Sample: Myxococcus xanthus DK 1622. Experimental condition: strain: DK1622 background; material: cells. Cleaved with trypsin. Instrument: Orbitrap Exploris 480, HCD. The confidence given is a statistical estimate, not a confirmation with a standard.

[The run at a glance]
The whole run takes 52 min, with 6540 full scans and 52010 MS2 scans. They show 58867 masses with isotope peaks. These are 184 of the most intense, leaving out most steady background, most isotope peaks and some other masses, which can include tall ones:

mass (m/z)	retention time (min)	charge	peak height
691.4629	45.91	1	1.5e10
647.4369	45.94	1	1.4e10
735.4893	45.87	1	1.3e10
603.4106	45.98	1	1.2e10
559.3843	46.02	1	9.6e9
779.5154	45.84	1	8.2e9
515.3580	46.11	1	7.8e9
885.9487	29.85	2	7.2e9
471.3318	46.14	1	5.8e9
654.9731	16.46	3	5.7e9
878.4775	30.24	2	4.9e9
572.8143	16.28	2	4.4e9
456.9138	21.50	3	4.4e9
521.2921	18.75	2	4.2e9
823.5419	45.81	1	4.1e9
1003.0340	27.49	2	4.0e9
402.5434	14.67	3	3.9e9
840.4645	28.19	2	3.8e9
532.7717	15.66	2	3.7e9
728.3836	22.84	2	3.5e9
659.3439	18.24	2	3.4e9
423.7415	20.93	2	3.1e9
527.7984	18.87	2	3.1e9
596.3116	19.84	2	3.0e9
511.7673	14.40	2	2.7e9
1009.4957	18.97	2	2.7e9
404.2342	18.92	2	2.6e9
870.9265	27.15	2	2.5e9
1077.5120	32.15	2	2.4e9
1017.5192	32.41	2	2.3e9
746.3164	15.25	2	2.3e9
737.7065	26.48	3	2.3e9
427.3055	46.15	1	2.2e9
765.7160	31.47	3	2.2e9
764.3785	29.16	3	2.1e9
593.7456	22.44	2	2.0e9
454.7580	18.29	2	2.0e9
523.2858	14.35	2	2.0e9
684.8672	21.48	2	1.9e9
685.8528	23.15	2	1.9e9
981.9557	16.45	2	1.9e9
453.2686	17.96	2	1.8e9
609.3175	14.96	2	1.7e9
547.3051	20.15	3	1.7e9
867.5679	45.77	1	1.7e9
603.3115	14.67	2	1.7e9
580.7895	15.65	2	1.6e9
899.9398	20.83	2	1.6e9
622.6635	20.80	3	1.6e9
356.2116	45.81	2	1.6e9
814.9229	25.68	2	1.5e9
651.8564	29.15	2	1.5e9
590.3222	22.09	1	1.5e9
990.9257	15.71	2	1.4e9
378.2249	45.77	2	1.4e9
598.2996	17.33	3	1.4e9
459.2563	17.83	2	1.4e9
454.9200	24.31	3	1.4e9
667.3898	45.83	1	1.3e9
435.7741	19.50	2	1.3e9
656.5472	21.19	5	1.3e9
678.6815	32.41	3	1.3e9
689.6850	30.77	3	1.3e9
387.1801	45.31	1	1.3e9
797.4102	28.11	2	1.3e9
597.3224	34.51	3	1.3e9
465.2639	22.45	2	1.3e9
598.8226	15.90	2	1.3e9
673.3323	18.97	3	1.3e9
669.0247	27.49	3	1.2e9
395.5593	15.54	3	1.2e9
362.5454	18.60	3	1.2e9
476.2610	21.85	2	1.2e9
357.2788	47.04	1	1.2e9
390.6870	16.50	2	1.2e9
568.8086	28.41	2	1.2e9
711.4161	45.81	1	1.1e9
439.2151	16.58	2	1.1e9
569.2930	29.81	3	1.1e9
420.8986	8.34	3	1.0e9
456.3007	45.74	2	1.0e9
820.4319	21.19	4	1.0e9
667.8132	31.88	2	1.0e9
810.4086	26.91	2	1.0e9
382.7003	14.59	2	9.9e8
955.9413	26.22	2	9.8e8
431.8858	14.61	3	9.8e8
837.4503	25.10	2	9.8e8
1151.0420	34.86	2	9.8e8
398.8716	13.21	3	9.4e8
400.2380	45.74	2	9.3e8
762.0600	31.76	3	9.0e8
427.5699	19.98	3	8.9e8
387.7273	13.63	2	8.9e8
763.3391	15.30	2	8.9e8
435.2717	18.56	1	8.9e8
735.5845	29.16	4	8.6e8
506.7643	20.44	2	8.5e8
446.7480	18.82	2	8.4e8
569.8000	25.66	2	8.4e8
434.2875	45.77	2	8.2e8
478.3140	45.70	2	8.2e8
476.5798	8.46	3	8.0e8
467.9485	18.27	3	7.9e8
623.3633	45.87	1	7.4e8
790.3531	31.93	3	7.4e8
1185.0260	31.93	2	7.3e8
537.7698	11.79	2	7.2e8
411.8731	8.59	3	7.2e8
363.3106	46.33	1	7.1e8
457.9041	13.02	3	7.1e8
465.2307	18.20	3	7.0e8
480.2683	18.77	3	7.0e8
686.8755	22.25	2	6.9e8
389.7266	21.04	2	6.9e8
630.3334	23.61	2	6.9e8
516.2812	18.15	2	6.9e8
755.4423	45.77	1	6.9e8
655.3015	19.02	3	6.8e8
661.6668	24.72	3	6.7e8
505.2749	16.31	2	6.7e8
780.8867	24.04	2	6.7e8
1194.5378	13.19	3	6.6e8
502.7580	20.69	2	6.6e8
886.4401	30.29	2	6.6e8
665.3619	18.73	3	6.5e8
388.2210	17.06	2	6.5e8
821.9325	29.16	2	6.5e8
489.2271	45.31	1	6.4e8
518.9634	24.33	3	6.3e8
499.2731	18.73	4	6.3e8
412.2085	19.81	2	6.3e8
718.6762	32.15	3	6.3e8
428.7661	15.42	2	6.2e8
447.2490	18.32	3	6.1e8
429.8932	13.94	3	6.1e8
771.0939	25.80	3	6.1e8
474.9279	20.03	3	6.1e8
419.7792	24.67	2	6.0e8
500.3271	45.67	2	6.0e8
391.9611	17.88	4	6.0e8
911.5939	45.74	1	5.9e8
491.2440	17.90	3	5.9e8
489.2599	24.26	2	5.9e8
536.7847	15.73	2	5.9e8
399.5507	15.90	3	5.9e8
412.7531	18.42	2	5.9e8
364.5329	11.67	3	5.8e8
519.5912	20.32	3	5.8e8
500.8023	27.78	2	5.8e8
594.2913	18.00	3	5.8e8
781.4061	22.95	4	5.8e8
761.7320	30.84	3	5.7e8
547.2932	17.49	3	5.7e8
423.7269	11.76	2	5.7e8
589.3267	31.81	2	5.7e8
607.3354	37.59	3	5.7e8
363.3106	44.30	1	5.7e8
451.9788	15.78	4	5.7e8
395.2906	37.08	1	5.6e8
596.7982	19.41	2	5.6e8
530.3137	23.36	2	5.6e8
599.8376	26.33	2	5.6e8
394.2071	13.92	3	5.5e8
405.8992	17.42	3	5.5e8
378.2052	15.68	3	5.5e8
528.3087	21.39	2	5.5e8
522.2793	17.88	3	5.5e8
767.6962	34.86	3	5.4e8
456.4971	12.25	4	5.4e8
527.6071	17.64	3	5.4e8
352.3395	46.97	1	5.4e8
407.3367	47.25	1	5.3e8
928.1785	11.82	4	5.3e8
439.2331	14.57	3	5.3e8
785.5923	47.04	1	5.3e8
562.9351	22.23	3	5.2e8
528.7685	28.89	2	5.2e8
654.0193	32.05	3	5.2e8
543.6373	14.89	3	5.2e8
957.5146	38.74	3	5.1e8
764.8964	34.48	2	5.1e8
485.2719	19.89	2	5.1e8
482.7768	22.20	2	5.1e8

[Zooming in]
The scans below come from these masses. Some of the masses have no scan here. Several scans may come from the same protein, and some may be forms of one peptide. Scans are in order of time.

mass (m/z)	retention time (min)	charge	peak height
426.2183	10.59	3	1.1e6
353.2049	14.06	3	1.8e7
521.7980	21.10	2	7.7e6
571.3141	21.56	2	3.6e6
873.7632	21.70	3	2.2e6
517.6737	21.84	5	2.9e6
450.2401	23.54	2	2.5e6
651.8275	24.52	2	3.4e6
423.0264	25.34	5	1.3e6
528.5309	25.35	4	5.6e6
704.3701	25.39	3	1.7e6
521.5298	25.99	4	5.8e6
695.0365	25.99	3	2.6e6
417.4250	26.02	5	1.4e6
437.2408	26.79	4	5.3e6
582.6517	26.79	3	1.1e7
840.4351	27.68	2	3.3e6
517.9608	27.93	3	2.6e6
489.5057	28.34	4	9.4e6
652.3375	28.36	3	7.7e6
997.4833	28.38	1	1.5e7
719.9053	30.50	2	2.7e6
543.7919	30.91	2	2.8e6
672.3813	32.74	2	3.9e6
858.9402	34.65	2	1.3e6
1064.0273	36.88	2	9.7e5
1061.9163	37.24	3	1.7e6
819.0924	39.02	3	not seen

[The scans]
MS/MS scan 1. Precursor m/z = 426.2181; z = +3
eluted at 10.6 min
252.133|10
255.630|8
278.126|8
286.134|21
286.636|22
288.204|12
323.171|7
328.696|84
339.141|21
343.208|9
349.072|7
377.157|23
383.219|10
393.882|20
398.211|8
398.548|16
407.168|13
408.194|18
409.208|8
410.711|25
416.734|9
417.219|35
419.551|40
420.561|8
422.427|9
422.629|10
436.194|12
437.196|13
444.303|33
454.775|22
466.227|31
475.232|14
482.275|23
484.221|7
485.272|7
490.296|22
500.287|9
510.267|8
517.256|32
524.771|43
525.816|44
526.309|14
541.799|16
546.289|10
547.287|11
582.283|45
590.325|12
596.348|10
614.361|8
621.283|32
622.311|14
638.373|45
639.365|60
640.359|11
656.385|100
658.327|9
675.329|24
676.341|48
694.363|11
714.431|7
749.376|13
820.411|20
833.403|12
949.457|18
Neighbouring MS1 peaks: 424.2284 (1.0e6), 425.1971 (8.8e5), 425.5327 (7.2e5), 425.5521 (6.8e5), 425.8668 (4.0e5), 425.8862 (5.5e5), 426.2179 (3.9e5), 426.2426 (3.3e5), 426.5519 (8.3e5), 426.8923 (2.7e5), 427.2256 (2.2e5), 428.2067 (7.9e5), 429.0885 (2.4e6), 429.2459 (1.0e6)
Proposed peptides:
- LDVEAKEETSR (99%)
Interpreted peaks:
621.283	y(5)
749.376	y(6) +K
820.411	y(7) +A
410.711	y(7)^2
949.457	y(8) +E
475.232	y(8)^2
524.771	y(9)^2 +V
582.283	y(10)^2 +D
466.227	y(8)-H2O^2

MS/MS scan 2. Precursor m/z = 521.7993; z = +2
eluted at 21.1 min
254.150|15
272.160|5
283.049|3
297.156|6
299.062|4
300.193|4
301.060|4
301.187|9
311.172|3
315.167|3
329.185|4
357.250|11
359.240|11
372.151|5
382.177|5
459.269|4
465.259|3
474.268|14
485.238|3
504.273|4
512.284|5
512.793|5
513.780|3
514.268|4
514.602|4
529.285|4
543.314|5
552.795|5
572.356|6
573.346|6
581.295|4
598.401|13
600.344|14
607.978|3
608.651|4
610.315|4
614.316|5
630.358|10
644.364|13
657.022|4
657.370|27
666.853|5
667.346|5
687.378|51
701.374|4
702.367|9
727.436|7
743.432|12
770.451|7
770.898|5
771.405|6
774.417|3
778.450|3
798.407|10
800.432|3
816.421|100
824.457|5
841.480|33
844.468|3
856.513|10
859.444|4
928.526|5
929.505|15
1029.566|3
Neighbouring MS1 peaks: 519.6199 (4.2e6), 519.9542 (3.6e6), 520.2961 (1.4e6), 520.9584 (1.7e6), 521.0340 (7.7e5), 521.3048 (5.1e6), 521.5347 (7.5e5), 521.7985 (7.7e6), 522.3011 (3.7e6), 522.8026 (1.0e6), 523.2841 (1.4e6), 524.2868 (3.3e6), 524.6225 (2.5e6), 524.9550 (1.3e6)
Proposed peptides:
- LLEGGVDAIR (99%)
Interpreted peaks:
359.240	y(3) +AIR
474.268	y(4) +D
630.358	y(6) +GV
687.378	y(7) +G
816.421	y(8) +E
929.505	y(9) +L
465.259	y(9)^2
798.407	y(8)-H2O
512.793	precursor-H2O^2
Looks chimeric with: LSALGPGGLTR, 2+, precursor 521.31. Ions: b(3) 272.160, y(6) 600.344, y(7) 657.370, y(8) 770.451, y(10) 928.526

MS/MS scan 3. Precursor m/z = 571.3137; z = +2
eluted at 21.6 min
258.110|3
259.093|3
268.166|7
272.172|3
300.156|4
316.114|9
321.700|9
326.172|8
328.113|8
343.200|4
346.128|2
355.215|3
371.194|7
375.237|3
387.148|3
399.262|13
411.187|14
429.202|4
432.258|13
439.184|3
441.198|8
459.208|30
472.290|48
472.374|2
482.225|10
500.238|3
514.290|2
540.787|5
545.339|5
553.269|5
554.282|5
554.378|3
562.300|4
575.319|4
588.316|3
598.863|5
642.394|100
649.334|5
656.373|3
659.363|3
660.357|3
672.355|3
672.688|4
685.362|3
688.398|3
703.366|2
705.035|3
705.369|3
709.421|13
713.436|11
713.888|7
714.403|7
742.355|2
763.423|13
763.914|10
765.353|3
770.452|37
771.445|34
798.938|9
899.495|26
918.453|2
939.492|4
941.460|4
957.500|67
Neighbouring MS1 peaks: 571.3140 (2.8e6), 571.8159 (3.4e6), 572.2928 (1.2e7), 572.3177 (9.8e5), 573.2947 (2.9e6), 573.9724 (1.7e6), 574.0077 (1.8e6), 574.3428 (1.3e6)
Proposed peptides:
- ELEGAAVPSLR (99%)
Interpreted peaks:
375.237	y(3) +SLR
472.290	y(4) +P
642.394	y(6) +AV
321.700	y(6)^2
713.436	y(7) +A
770.452	y(8) +G
899.495	y(9) +E
429.202	b(4)
500.238	b(5) +A
411.187	b(4)-H2O
482.225	b(5)-H2O
553.269	b(6)-H2O
562.300	precursor-H2O^2
258.110	int(EGA)
268.166	int(AVP)
300.156	int(LEG)
371.194	int(LEGA)

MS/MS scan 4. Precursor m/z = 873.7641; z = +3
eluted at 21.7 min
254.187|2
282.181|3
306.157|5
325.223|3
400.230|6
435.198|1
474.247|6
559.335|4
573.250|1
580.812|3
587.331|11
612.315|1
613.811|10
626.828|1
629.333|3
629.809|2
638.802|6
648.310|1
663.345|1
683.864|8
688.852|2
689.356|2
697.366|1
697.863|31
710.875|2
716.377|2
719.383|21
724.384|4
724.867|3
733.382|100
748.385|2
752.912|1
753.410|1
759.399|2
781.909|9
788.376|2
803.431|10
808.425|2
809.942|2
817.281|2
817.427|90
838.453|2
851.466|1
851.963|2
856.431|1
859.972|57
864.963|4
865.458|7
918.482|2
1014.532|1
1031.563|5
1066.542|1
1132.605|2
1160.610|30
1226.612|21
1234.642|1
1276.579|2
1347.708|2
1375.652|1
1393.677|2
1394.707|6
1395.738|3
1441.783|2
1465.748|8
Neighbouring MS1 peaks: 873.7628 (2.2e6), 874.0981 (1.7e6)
Proposed peptides:
- GSAVNHDGPSSALTVPN[+0.9840]GDAQQQVLR (30%)
Interpreted peaks:
1014.532	y(9)
1226.612	y(11) +PN[+0.9840]
613.811	y(11)^2
663.345	y(12)^2 +V
1393.677	b(15)
638.802	b(14)-H2O^2
1375.652	b(15)-H2O

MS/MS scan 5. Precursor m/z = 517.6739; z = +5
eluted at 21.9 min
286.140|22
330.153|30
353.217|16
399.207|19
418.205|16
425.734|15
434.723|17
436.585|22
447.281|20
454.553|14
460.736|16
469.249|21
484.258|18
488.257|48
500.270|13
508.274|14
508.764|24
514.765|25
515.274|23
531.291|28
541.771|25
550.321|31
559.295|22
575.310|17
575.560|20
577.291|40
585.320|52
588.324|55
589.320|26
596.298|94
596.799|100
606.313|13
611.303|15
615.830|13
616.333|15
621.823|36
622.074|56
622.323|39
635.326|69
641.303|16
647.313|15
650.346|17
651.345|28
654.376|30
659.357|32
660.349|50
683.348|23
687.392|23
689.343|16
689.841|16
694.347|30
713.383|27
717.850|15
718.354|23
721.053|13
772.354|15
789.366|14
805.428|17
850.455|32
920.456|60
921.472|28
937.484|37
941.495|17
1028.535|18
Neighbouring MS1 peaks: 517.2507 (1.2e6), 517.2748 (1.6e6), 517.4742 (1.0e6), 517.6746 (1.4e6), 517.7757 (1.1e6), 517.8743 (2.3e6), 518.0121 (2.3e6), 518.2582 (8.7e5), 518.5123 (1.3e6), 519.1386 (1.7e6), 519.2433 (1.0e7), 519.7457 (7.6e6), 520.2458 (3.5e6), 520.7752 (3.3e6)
Proposed peptides:
- VGEHIAQRPELSLADVAHAANTQR selected as M+1 (99%)
Interpreted peaks:
660.349	y(6)
399.207	y(7)^2 +H
434.723	y(8)^2 +A
484.258	y(9)^2 +V
541.771	y(10)^2 +D
577.291	y(11)^2 +A
683.348	y(19)^3
721.053	y(20)^3 +I
286.140	b(3) +VGE
559.295	b(10)^2
615.830	b(11)^2 +L
659.357	b(12)^2 +S
589.320	b(6)-H2O
718.354	b(7)-NH3
650.346	b(12)-H2O^2
616.333	b(11)^2 13C

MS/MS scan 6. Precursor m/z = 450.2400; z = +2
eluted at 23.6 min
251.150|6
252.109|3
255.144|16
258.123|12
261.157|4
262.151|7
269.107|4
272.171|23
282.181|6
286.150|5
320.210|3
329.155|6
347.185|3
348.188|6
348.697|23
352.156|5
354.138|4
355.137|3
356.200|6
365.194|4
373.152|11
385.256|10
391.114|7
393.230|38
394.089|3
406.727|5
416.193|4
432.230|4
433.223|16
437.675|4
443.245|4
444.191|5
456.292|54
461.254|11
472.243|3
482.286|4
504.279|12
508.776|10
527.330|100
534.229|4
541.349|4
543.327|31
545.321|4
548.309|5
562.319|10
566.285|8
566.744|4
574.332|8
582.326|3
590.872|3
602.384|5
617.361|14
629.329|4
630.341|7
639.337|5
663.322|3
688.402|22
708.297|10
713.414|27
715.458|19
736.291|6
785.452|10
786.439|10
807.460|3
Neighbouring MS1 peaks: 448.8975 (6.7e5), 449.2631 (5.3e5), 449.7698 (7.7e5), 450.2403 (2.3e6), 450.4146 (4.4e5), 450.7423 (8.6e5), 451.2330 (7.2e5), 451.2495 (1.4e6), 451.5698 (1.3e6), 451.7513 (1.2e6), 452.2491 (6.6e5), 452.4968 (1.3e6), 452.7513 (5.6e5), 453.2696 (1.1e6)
Proposed peptides:
- DAWAAIPR (99%)
Interpreted peaks:
272.171	y(2) +PR
385.256	y(3) +I
456.292	y(4) +A
527.330	y(5) +A
713.414	y(6) +W
373.152	b(3) +DAW
444.191	b(4) +A
255.144	y(2)-NH3
348.697	y(6)-NH3^2
355.137	b(3)-H2O
416.193	a(4)
282.181	int(AIP)

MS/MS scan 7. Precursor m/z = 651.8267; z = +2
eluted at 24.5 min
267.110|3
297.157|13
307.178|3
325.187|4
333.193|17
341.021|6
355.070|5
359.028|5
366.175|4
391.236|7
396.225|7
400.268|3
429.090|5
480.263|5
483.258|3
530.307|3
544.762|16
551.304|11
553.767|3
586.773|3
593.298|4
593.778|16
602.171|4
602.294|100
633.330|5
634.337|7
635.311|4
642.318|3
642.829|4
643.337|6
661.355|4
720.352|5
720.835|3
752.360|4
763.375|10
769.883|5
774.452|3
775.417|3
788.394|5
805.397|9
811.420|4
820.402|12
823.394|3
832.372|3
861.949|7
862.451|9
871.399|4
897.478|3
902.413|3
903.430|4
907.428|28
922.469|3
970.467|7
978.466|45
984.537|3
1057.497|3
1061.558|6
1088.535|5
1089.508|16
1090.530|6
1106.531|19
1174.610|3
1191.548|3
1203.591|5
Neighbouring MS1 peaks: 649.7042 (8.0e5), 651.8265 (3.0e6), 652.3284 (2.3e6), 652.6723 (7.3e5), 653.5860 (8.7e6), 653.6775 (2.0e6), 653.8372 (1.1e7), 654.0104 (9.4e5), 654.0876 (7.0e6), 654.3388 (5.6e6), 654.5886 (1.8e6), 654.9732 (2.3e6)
Proposed peptides:
- VPQASGPDAFWK (99%)
Interpreted peaks:
333.193	y(2) +WK
480.263	y(3) +F
551.304	y(4) +A
763.375	y(6) +PD
820.402	y(7) +G
907.428	y(8) +S
978.466	y(9) +A
1106.531	y(10) +Q
553.767	y(10)^2
1203.591	y(11) +P
602.294	y(11)^2
325.187	b(3) +VPQ
396.225	b(4) +A
483.258	b(5) +S
752.360	b(8) +GPD
823.394	b(9) +A
970.467	b(10) +F
1088.535	y(10)-H2O
1089.508	y(10)-NH3
544.762	y(10)-H2O^2
593.298	y(11)-H2O^2
593.778	y(11)-NH3^2
307.178	b(3)-H2O
805.397	b(9)-H2O
642.829	precursor-H2O^2
297.157	int(PQA)

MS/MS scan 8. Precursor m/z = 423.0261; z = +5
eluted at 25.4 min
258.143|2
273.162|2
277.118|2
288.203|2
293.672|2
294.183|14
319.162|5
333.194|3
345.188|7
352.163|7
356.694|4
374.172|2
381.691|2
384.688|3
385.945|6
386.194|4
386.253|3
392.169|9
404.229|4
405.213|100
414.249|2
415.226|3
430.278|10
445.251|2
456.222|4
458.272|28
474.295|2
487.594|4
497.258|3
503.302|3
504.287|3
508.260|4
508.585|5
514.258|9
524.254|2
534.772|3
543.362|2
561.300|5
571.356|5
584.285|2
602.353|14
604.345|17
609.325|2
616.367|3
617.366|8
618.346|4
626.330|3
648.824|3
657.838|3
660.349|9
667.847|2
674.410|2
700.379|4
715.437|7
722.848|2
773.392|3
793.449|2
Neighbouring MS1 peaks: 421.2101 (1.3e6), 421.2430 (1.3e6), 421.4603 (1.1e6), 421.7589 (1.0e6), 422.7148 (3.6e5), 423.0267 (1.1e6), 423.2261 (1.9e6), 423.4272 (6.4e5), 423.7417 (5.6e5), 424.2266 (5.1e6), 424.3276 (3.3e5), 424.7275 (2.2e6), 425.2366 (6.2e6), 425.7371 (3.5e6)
Proposed peptides:
- RSTILPEFVGHTFAVHN[+0.9840]GK (90%)
Interpreted peaks:
319.162	y(3) +N[+0.9840]GK
456.222	y(4) +H
626.330	y(6) +AV
773.392	y(7) +F
534.772	y(10)^2 +GHT
657.838	y(12)^2 +FV
514.258	y(14)^3 +PE
345.188	b(3) +RST
458.272	b(4) +I
571.356	b(5) +L
497.258	y(9)-H2O^2
648.824	y(12)-H2O^2
430.278	a(4)
543.362	a(5)
352.163	int(VHN[+0.9840])
374.172	int(PEF)

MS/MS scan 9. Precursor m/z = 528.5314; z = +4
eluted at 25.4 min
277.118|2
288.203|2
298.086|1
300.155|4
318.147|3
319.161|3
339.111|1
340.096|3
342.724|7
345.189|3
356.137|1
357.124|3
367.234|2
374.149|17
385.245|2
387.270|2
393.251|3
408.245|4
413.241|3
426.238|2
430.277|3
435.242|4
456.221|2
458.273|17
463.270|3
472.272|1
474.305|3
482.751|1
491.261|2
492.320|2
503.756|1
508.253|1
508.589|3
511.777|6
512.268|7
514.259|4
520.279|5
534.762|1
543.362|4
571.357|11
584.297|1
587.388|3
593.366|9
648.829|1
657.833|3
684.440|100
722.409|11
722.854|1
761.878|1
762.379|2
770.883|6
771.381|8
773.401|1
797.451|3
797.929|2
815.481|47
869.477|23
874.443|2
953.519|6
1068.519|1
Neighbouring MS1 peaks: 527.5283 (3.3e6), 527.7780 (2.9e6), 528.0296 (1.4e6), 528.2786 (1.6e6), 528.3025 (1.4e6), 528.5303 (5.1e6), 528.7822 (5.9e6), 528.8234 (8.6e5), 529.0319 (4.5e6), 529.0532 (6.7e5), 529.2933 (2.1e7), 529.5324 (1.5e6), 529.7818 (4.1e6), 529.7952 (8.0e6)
Same neutral mass as scan 8, at another charge and at about the same time. Shared peaks include scan 8's b(4), b(5), y(3), y(4), y(7), y(10)^2, y(12)^2 and y(14)^3.
Proposed peptides:
- RSTILPEFVGHTFAVHN[+0.9840]GK (90%)
Interpreted peaks:
319.161	y(3) +N[+0.9840]GK
456.221	y(4) +H
773.401	y(7) +FAV
874.443	y(8) +T
1068.519	y(10) +GH
534.762	y(10)^2
584.297	y(11)^2 +V
657.833	y(12)^2 +F
770.883	y(14)^2 +PE
514.259	y(14)^3
345.189	b(3) +RST
458.273	b(4) +I
571.357	b(5) +L
797.451	b(7) +PE
648.829	y(12)-H2O^2
761.878	y(14)-H2O^2
430.277	a(4)
543.362	a(5)
762.379	y(14)-H2O^2 13C
771.381	y(14)^2 13C

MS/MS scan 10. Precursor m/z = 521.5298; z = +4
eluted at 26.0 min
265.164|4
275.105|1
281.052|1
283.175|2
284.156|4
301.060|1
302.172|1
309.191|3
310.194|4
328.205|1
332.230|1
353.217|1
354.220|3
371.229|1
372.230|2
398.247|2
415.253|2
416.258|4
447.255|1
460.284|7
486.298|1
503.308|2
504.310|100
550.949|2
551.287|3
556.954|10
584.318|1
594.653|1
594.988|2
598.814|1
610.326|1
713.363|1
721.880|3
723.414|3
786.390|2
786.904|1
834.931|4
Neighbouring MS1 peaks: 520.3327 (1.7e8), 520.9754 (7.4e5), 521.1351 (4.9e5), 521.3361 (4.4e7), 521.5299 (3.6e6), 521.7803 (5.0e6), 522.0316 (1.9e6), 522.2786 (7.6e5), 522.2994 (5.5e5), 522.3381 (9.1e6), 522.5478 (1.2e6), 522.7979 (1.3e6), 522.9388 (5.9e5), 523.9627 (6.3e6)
Proposed peptides:
- STILPEFVGHTFAVHN[+0.9840]GKK (90%)
Interpreted peaks:
332.230	y(3) +GKK
447.255	y(4) +N[+0.9840]
584.318	y(5) +H
598.814	y(11)^2
721.880	y(13)^2 +FV
786.390	y(14)^2 +E
834.931	y(15)^2 +P
556.954	y(15)^3
594.653	y(16)^3 +L
302.172	b(3) +STI
415.253	b(4) +L
713.363	y(13)-NH3^2
284.156	b(3)-H2O
594.988	y(16)^3 13C

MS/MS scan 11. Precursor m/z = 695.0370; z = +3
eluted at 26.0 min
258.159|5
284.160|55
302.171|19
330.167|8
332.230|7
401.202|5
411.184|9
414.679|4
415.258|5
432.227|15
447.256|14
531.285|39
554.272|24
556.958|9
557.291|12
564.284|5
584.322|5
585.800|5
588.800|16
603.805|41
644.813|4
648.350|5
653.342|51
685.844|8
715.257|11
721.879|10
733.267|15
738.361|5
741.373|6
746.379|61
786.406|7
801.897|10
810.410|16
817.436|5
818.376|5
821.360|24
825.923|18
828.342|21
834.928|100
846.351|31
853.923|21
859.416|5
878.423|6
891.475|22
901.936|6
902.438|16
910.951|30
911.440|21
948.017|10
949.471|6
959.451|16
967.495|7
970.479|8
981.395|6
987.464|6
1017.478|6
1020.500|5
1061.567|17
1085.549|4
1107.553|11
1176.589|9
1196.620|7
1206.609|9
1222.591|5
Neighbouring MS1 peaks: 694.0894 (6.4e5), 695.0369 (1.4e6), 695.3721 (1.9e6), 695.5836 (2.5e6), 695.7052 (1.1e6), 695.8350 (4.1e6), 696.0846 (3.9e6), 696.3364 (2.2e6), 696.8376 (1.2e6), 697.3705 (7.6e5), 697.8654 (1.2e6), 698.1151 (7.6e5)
The same neutral mass as scan 10, in a different charge state and at about the same time. Shared peaks include scan 10's b(3), b(4), y(3), y(4), y(5), y(13)^2, y(14)^2 and y(15)^2.
Proposed peptides:
- STILPEFVGHTFAVHN[+0.9840]GKK (98%)
Interpreted peaks:
332.230	y(3) +GKK
447.256	y(4) +N[+0.9840]
584.322	y(5) +H
1196.620	y(11)
648.350	y(12)^2 +V
721.879	y(13)^2 +F
786.406	y(14)^2 +E
834.928	y(15)^2 +P
891.475	y(16)^2 +L
948.017	y(17)^2 +I
302.171	b(3) +STI
415.258	b(4) +L
825.923	y(15)-H2O^2
284.160	b(3)-H2O

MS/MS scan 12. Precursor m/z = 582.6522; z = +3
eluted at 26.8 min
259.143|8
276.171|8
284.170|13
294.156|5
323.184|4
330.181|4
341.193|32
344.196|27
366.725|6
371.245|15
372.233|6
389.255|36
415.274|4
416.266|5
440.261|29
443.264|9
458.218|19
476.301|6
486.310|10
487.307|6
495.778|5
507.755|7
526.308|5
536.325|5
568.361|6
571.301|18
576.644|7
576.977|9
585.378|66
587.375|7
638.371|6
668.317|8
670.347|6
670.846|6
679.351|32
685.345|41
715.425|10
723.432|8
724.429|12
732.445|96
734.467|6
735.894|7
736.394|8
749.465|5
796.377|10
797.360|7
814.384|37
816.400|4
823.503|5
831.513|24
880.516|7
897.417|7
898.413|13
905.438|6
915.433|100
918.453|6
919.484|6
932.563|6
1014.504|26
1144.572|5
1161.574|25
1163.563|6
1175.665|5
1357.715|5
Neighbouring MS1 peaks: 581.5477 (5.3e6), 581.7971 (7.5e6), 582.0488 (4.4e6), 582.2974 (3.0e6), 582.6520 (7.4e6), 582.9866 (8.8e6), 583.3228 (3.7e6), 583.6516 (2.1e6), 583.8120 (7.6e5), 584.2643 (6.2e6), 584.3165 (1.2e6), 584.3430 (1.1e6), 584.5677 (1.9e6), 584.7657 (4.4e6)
Proposed peptides:
- KFIPVFVTENMVGHK (99%)
Interpreted peaks:
284.170	y(2) +HK
341.193	y(3) +G
440.261	y(4) +V
571.301	y(5) +M
685.345	y(6) +N
814.384	y(7) +E
915.433	y(8) +T
458.218	y(8)^2
1014.504	y(9) +V
507.755	y(9)^2
1161.574	y(10) +F
679.351	y(12)^2 +PV
735.894	y(13)^2 +I
276.171	b(2) +KF
389.255	b(3) +I
486.310	b(4) +P
585.378	b(5) +V
732.445	b(6) +F
366.725	b(6)^2
831.513	b(7) +V
416.266	b(7)^2
932.563	b(8) +T
323.184	y(3)-H2O
668.317	y(6)-NH3
796.377	y(7)-H2O
797.360	y(7)-NH3
897.417	y(8)-H2O
898.413	y(8)-NH3
670.347	y(12)-H2O^2
670.846	y(12)-NH3^2
259.143	b(2)-NH3
371.245	b(3)-H2O
372.233	b(3)-NH3
715.425	b(6)-NH3
576.644	precursor-H2O^3
576.977	precursor-NH3^3
294.156	int(VGH)
344.196	int(PVF)
443.264	int(PVFV)
736.394	y(13)^2 13C

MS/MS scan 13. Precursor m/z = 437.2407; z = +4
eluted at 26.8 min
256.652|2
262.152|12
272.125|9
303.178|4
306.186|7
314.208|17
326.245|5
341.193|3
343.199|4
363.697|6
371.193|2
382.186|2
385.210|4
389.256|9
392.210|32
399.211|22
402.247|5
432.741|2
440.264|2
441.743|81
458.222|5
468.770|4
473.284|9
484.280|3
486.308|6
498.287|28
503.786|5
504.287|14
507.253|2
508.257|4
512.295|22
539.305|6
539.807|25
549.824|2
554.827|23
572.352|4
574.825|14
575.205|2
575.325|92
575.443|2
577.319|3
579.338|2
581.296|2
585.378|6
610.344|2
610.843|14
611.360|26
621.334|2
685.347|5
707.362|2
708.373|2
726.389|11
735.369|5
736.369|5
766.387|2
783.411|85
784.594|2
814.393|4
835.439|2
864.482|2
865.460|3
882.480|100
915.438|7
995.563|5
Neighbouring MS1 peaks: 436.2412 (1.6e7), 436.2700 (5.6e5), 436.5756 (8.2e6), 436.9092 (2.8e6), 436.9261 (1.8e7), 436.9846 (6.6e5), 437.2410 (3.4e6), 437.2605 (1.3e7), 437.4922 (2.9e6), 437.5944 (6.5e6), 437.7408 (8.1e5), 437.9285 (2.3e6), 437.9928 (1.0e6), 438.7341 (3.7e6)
Same neutral mass as scan 12, in a different charge state and at about the same time. Shared peaks include that scan's b(4), b(5), y(3), y(4), y(6), y(7), y(8) and y(8)^2.
Proposed peptides:
- KFIPVFVTENMVGHK (90%)
Interpreted peaks:
341.193	y(3) +GHK
440.264	y(4) +V
685.347	y(6) +NM
814.393	y(7) +E
915.438	y(8) +T
458.222	y(8)^2
581.296	y(10)^2 +FV
389.256	b(3) +KFI
486.308	b(4) +P
585.378	b(5) +V
432.741	precursor-H2O^4
Looks chimeric with: TVLIVGDVLHSR, 3+, precursor 436.93. Ions: y(2) 262.152, b(3) 314.208, y(3) 399.211, y(4) 512.295, y(5) 611.360, y(6) 726.389, y(7) 783.411, y(8) 882.480, y(9) 995.563

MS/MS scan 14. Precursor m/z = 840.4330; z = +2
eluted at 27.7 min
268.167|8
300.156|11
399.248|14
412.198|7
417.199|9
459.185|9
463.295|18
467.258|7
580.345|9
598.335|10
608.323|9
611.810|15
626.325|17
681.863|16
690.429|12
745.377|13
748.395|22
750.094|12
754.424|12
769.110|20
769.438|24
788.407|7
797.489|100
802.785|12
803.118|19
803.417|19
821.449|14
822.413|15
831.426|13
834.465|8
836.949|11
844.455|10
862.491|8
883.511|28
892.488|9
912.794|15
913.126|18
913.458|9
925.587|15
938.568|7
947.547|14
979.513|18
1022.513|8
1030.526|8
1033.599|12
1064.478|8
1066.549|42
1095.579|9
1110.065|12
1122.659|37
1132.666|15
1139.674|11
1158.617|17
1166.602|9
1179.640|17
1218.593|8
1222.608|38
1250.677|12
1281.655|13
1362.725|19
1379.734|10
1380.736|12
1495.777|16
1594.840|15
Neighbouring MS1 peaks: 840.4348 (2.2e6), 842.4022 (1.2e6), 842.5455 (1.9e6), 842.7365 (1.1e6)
Proposed peptides:
- EAVEALSSAFQTQGLK selected as M+1 (90%)
Interpreted peaks:
821.449	y(7)
892.488	y(8) +A
979.513	y(9) +S
1066.549	y(10) +S
1179.640	y(11) +L
1250.677	y(12) +A
1379.734	y(13) +E
300.156	b(3) +EAV
831.426	precursor-NH3^2
1380.736	y(13) 13C

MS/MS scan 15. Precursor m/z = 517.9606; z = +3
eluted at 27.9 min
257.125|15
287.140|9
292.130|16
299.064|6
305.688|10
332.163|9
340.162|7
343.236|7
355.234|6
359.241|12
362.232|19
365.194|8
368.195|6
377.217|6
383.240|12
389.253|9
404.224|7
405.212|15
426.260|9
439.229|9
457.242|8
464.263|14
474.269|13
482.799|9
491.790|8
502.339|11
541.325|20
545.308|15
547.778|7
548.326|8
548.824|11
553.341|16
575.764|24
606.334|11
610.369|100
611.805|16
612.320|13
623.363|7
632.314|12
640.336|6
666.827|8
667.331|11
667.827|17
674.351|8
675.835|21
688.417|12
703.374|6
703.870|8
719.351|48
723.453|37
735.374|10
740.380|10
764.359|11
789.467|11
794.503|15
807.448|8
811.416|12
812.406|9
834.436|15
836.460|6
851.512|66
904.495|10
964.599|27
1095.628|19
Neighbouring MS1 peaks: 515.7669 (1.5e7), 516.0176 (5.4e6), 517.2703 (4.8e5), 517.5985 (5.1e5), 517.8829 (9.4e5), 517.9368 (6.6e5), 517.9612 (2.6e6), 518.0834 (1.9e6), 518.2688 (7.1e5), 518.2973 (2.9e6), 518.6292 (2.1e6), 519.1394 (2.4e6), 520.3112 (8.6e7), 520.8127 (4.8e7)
Proposed peptides:
- AGQTVMLGALGGLHVK (99%)
Interpreted peaks:
383.240	y(3) +HVK
553.341	y(5) +GL
610.369	y(6) +G
305.688	y(6)^2
723.453	y(7) +L
362.232	y(7)^2
794.503	y(8) +A
851.512	y(9) +G
426.260	y(9)^2
964.599	y(10) +L
482.799	y(10)^2
1095.628	y(11) +M
548.326	y(11)^2
257.125	b(3) +AGQ
457.242	b(5) +TV
703.374	b(15)^2
340.162	b(4)-H2O
439.229	b(5)-H2O
740.380	b(8)-H2O
811.416	b(9)-H2O
812.406	b(9)-NH3
332.163	int(TVM)
355.234	int(LGAL)
365.194	int(GGLH)
548.824	y(11)^2 13C
703.870	b(15)^2 13C

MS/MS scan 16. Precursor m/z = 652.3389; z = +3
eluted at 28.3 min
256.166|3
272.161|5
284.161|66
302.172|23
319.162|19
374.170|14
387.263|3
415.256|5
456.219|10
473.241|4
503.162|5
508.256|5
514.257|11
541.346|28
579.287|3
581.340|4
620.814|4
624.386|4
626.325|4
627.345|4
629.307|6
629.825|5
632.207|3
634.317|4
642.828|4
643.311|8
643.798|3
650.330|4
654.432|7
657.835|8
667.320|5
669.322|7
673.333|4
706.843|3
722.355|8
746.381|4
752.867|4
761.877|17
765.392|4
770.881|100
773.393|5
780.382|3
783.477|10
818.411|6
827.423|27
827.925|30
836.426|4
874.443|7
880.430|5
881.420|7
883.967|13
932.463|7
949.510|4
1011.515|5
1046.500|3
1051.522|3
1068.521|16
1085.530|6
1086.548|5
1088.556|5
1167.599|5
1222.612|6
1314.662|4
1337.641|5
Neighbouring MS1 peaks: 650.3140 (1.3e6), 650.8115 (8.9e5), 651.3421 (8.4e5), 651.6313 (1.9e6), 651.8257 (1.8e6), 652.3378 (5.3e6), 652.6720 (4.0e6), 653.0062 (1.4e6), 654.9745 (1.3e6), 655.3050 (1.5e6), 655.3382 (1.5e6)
Against scan 11, this peptide measures about 128.09 Da lighter. The peaks in common include scan 11's b(3) and b(4). Moved by the same mass, divided by the ion's charge: scan 11's y(4) to 319.162 (y(3) here), y(5) to 456.219 (y(4) here), y(11) to 1068.521 (y(10) here), y(13)^2 to 657.835 (y(12)^2 here), y(14)^2 to 722.355 (y(13)^2 here).
Proposed peptides:
- STILPEFVGHTFAVHN[+0.9840]GK (95%)
Interpreted peaks:
319.162	y(3) +N[+0.9840]GK
456.219	y(4) +H
626.325	y(6) +AV
773.393	y(7) +F
874.443	y(8) +T
1068.521	y(10) +GH
1167.599	y(11) +V
1314.662	y(12) +F
657.835	y(12)^2
722.355	y(13)^2 +E
770.881	y(14)^2 +P
827.423	y(15)^2 +L
883.967	y(16)^2 +I
302.172	b(3) +STI
415.256	b(4) +L
761.877	y(14)-H2O^2
284.161	b(3)-H2O
387.263	a(4)
374.170	int(PEF)
473.241	int(PEFV)
667.320	int(PEFVGH)
827.925	y(15)^2 13C

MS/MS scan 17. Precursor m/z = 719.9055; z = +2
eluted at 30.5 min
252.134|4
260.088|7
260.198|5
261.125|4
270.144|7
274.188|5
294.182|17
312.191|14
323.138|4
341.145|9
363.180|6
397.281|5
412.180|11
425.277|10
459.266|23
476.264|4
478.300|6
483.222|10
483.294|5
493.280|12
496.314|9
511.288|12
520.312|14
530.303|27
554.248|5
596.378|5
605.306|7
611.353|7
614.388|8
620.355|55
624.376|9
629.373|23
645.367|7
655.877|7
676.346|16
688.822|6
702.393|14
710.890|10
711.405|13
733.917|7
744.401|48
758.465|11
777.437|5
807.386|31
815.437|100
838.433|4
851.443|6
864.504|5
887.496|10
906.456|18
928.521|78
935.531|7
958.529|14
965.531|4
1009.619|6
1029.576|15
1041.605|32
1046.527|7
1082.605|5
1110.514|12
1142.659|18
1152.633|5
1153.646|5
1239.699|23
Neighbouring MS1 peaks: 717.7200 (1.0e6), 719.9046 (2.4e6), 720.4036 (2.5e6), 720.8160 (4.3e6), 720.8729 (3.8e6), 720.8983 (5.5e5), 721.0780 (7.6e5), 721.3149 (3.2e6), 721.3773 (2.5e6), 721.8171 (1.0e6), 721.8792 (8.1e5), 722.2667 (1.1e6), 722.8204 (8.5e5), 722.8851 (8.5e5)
Proposed peptides:
- GAAPTLLADVAGQVR (99%)
Interpreted peaks:
274.188	y(2) +VR
459.266	y(4) +GQ
530.303	y(5) +A
629.373	y(6) +V
744.401	y(7) +D
815.437	y(8) +A
928.521	y(9) +L
1041.605	y(10) +L
1142.659	y(11) +T
1239.699	y(12) +P
620.355	y(12)^2
655.877	y(13)^2 +A
511.288	b(6)
624.376	b(7) +L
611.353	y(12)-H2O^2
493.280	b(6)-H2O
483.294	a(6)
596.378	a(7)
710.890	precursor-H2O^2
252.134	int(APT-H2O)
270.144	int(APT)
294.182	int(PTL-H2O)
312.191	int(PTL)
425.277	int(PTLL)
496.314	int(PTLLA)
Looks chimeric with: GSDAGM[+15.9949]VMAELMGR, 2+, precursor 720.82. Ions: b(3) 260.088, y(3) 363.180, y(4) 476.264, y(5) 605.306, y(6) 676.346, y(7) 807.386, y(8) 906.456, y(10) 1110.514

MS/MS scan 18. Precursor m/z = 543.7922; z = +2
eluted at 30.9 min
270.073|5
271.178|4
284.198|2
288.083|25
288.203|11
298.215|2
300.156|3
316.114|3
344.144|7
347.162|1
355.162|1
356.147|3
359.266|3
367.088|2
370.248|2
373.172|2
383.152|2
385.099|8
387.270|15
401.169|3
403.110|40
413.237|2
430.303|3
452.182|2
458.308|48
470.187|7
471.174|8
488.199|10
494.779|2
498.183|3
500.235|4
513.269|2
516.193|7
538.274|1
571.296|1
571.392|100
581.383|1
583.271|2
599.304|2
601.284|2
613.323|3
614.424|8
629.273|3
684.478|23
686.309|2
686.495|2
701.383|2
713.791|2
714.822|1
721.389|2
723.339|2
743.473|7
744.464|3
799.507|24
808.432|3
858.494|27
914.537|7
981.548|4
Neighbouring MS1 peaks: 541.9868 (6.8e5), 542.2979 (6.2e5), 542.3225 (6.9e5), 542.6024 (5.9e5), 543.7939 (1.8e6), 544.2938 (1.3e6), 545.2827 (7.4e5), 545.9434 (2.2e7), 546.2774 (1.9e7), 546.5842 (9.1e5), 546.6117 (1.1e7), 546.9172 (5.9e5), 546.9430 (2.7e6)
Proposed peptides:
- DGDDILAVIR (99%)
Interpreted peaks:
288.203	y(2) +IR
387.270	y(3) +V
458.308	y(4) +A
571.392	y(5) +L
684.478	y(6) +I
799.507	y(7) +D
914.537	y(8) +D
288.083	b(3) +DGD
403.110	b(4) +D
516.193	b(5) +I
629.273	b(6) +L
271.178	y(2)-NH3
370.248	y(3)-NH3
270.073	b(3)-H2O
385.099	b(4)-H2O
498.183	b(5)-H2O
488.199	a(5)
601.284	a(6)
284.198	int(LAV)
298.215	int(ILA)
401.169	int(GDDI)
413.237	int(DILA)
Looks chimeric with: DLDEALALVK, 2+, precursor 543.80. Ions: b(3) 344.144, y(3) 359.266, y(4) 430.303, y(6) 614.424, y(8) 858.494

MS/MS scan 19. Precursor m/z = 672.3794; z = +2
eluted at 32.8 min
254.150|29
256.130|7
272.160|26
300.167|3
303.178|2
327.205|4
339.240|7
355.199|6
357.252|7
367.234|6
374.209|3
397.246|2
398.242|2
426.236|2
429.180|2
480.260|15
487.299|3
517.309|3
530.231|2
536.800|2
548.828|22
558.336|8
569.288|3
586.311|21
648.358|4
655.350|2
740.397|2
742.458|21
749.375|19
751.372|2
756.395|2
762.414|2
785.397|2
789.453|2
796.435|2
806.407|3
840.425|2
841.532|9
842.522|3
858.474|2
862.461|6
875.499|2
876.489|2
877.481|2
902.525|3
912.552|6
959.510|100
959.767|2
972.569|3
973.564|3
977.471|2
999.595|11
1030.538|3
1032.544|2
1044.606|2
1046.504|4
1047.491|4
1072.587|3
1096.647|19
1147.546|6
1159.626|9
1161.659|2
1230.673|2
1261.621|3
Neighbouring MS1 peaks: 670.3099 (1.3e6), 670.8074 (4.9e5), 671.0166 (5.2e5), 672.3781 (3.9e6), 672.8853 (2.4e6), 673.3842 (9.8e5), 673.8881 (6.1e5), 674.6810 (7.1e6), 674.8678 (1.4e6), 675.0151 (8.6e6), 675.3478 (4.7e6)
Proposed peptides:
- LASLPLYPWQR (99%)
Interpreted peaks:
303.178	y(2) +QR
586.311	y(4) +PW
749.375	y(5) +Y
862.461	y(6) +L
959.510	y(7) +P
480.260	y(7)^2
1072.587	y(8) +L
536.800	y(8)^2
1159.626	y(9) +S
1230.673	y(10) +A
272.160	b(3) +LAS
569.288	y(4)-NH3
254.150	b(3)-H2O
367.234	b(4)-H2O
374.209	int(PLY)
785.397	int(PLYPWQ)

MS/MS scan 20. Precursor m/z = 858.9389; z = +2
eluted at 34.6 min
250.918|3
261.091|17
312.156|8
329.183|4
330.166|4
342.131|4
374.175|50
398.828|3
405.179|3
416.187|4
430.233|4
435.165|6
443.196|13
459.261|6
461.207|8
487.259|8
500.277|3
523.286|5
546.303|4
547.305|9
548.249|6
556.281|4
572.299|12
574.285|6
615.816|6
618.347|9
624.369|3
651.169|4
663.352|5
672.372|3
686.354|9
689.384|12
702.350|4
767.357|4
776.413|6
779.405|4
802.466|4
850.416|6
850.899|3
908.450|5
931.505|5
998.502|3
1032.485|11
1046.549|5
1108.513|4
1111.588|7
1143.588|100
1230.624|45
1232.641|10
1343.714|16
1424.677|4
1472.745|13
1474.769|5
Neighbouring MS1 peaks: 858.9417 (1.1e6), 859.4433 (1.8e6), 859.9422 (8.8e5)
Proposed peptides:
- IMELSPDELAASLEAK (99%)
Interpreted peaks:
547.305	y(5)
618.347	y(6) +A
689.384	y(7) +A
802.466	y(8) +L
931.505	y(9) +E
1046.549	y(10) +D
1143.588	y(11) +P
572.299	y(11)^2
1230.624	y(12) +S
615.816	y(12)^2
1343.714	y(13) +L
1472.745	y(14) +E
374.175	b(3) +IME
487.259	b(4) +L
574.285	b(5) +S
329.183	y(3)-H2O
330.166	y(3)-NH3
663.352	y(13)-H2O^2
556.281	b(5)-H2O
459.261	a(4)
850.416	precursor-NH3^2
261.091	int(ME)
342.131	int(PDE)
461.207	int(MELS)

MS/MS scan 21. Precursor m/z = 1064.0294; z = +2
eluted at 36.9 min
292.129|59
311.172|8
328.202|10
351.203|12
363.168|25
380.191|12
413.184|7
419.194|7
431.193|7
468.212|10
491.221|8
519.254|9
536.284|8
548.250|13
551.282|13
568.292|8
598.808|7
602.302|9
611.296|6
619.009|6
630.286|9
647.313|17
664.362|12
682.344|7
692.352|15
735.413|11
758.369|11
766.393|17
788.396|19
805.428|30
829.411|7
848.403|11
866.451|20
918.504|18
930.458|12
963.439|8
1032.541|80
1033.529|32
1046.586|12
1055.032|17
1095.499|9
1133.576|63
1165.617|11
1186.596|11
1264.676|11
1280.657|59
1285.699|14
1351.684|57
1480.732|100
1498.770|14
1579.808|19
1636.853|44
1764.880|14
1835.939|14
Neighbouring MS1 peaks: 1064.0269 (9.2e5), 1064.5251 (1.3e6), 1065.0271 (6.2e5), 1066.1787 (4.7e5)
Proposed peptides:
- YQAQGVEAFTPAEALEAFGK (90%)
Interpreted peaks:
351.203	y(3) +FGK
551.282	y(5) +EA
664.362	y(6) +L
735.413	y(7) +A
1032.541	y(10) +PAE
1133.576	y(11) +T
1280.657	y(12) +F
1351.684	y(13) +A
1480.732	y(14) +E
1579.808	y(15) +V
1636.853	y(16) +G
1764.880	y(17) +Q
1835.939	y(18) +A
292.129	b(2) +YQ
363.168	b(3) +A
491.221	b(4) +Q
548.250	b(5) +G
647.313	b(6) +V
1095.499	b(10)
630.286	b(6)-NH3
1055.032	precursor-H2O^2

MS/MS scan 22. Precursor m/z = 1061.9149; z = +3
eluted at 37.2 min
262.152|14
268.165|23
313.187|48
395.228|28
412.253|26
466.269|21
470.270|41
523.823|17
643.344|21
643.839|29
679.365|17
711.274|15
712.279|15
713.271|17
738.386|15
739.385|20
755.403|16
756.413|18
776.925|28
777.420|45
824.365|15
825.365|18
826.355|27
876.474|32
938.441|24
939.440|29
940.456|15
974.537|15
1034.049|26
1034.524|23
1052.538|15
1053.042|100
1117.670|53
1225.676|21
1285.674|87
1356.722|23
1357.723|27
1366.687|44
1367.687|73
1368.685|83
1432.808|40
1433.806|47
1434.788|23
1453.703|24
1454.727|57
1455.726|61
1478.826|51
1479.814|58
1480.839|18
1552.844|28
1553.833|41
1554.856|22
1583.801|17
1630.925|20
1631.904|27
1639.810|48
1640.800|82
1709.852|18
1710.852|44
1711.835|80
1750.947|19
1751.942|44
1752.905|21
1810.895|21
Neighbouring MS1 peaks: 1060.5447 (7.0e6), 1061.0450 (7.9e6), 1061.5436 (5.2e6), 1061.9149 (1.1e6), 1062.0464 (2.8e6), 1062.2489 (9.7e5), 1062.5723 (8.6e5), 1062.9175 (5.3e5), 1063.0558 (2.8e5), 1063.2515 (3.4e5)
Proposed peptides:
- APRPLLEVLGAPSMPTPVAPVDGSETLAQLR selected as M+1 (60%)
Interpreted peaks:
974.537	y(9)
1285.674	y(12) +PVD
643.344	y(12)^2
1356.722	y(13) +A
1552.844	y(15) +PV
776.925	y(15)^2
1750.947	y(17) +PT
523.823	b(10)^2
1117.670	b(11) +A
1432.808	b(14) +PSM
1630.925	b(16) +PT
470.270	y(4)-NH3
777.420	y(15)^2 13C
1357.723	y(13) 13C
1433.806	b(14) 13C
1751.942	y(17) 13C

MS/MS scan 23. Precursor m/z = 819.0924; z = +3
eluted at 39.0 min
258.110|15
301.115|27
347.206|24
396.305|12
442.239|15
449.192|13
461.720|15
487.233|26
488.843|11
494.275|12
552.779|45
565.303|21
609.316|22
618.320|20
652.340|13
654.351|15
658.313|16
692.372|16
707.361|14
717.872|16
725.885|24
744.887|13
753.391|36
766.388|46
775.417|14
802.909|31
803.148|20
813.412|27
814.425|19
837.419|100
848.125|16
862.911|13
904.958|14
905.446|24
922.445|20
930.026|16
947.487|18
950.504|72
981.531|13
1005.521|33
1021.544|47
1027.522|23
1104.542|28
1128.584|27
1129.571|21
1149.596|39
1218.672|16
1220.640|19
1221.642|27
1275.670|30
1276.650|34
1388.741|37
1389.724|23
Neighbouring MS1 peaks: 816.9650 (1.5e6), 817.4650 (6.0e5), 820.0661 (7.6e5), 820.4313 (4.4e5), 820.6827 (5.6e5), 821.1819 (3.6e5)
Proposed peptides:
- EAHQLGAGSALSLAQALANSAFTAR (99%)
Interpreted peaks:
347.206	y(3) +TAR
494.275	y(4) +F
565.303	y(5) +A
652.340	y(6) +S
766.388	y(7) +N
837.419	y(8) +A
950.504	y(9) +L
1021.544	y(10) +A
1149.596	y(11) +Q
1220.640	y(12) +A
707.361	b(7)
922.445	b(10) +GSA
461.720	b(10)^2
618.320	b(13)^2 +LSL
717.872	b(15)^2 +AQ
753.391	b(16)^2 +A
1104.542	b(12)-H2O
552.779	b(12)-H2O^2
609.316	b(13)-H2O^2
744.887	b(16)-NH3^2
813.412	precursor-NH3^3
1221.642	y(12) 13C

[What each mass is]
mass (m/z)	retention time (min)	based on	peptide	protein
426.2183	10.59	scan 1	LDVEAKEETSR	Polyketide synthase (Q1D3S8)
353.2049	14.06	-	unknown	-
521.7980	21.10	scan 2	LLEGGVDAIR	Polyketide synthase (Q1D3S8)
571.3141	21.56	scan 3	ELEGAAVPSLR	Polyketide synthase (Q1D3S8)
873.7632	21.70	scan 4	GSAVNHDGPSSALTVPN[+0.9840]GDAQQQVLR (only a guess)	Polyketide synthase (Q1D3S8), if the peptide is right
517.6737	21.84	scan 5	VGEHIAQRPELSLADVAHAANTQR selected as M+1	Polyketide synthase (Q1D3S8)
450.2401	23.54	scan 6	DAWAAIPR	Polyketide synthase (Q1D3S8)
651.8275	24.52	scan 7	VPQASGPDAFWK	Polyketide synthase (Q1D3S8)
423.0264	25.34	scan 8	RSTILPEFVGHTFAVHN[+0.9840]GK	rpsS
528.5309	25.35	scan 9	RSTILPEFVGHTFAVHN[+0.9840]GK	rpsS
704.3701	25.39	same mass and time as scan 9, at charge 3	RSTILPEFVGHTFAVHN[+0.9840]GK	rpsS
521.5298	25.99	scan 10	STILPEFVGHTFAVHN[+0.9840]GKK	rpsS
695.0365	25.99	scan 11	STILPEFVGHTFAVHN[+0.9840]GKK	rpsS
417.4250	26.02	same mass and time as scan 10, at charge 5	STILPEFVGHTFAVHN[+0.9840]GKK	rpsS
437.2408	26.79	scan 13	KFIPVFVTENMVGHK	rpsS
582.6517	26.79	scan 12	KFIPVFVTENMVGHK	rpsS
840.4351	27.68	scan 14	EAVEALSSAFQTQGLK selected as M+1	Polyketide synthase (Q1D3S8)
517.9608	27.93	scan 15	AGQTVMLGALGGLHVK	Polyketide synthase (Q1D3S8)
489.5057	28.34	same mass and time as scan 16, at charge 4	STILPEFVGHTFAVHN[+0.9840]GK	rpsS
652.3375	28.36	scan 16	STILPEFVGHTFAVHN[+0.9840]GK	rpsS
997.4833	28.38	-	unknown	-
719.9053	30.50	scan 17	GAAPTLLADVAGQVR	Polyketide synthase (Q1D3S8)
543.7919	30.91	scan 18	DGDDILAVIR	Polyketide synthase (Q1D3S8)
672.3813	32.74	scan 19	LASLPLYPWQR	Polyketide synthase (Q1D3S8)
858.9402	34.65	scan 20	IMELSPDELAASLEAK	Polyketide synthase (Q1D3S8)
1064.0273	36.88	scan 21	YQAQGVEAFTPAEALEAFGK	Polyketide synthase (Q1D3S8)
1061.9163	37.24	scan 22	APRPLLEVLGAPSMPTPVAPVDGSETLAQLR selected as M+1 (uncertain)	Polyketide synthase (Q1D3S8), if the peptide is right
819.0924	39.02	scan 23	EAHQLGAGSALSLAQALANSAFTAR	Polyketide synthase (Q1D3S8)

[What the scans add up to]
- Scans 1, 2, 3, 5, 6, 7, 14, 15, 17, 18, 19, 20, 21 and 23: 14 peptides of Polyketide synthase (MXAN_4527, Q1D3S8). These scans cover residues 2656-2666, 2670-2685, 2701-2711, 3019-3026, 3347-3357, 3375-3396, 3617-3626, 3824-3847, 4059-4074, 4659-4683, 4973-4992, 5018-5032 and 5158-5173 of its 5182 residues. Scans 4 and 22 may belong here too.
- Scans 8, 9, 10, 11, 12, 13 and 16: 4 peptides of Small ribosomal subunit protein uS19 (rpsS, Q1D771). These scans cover residues 37-70 of its 95 residues.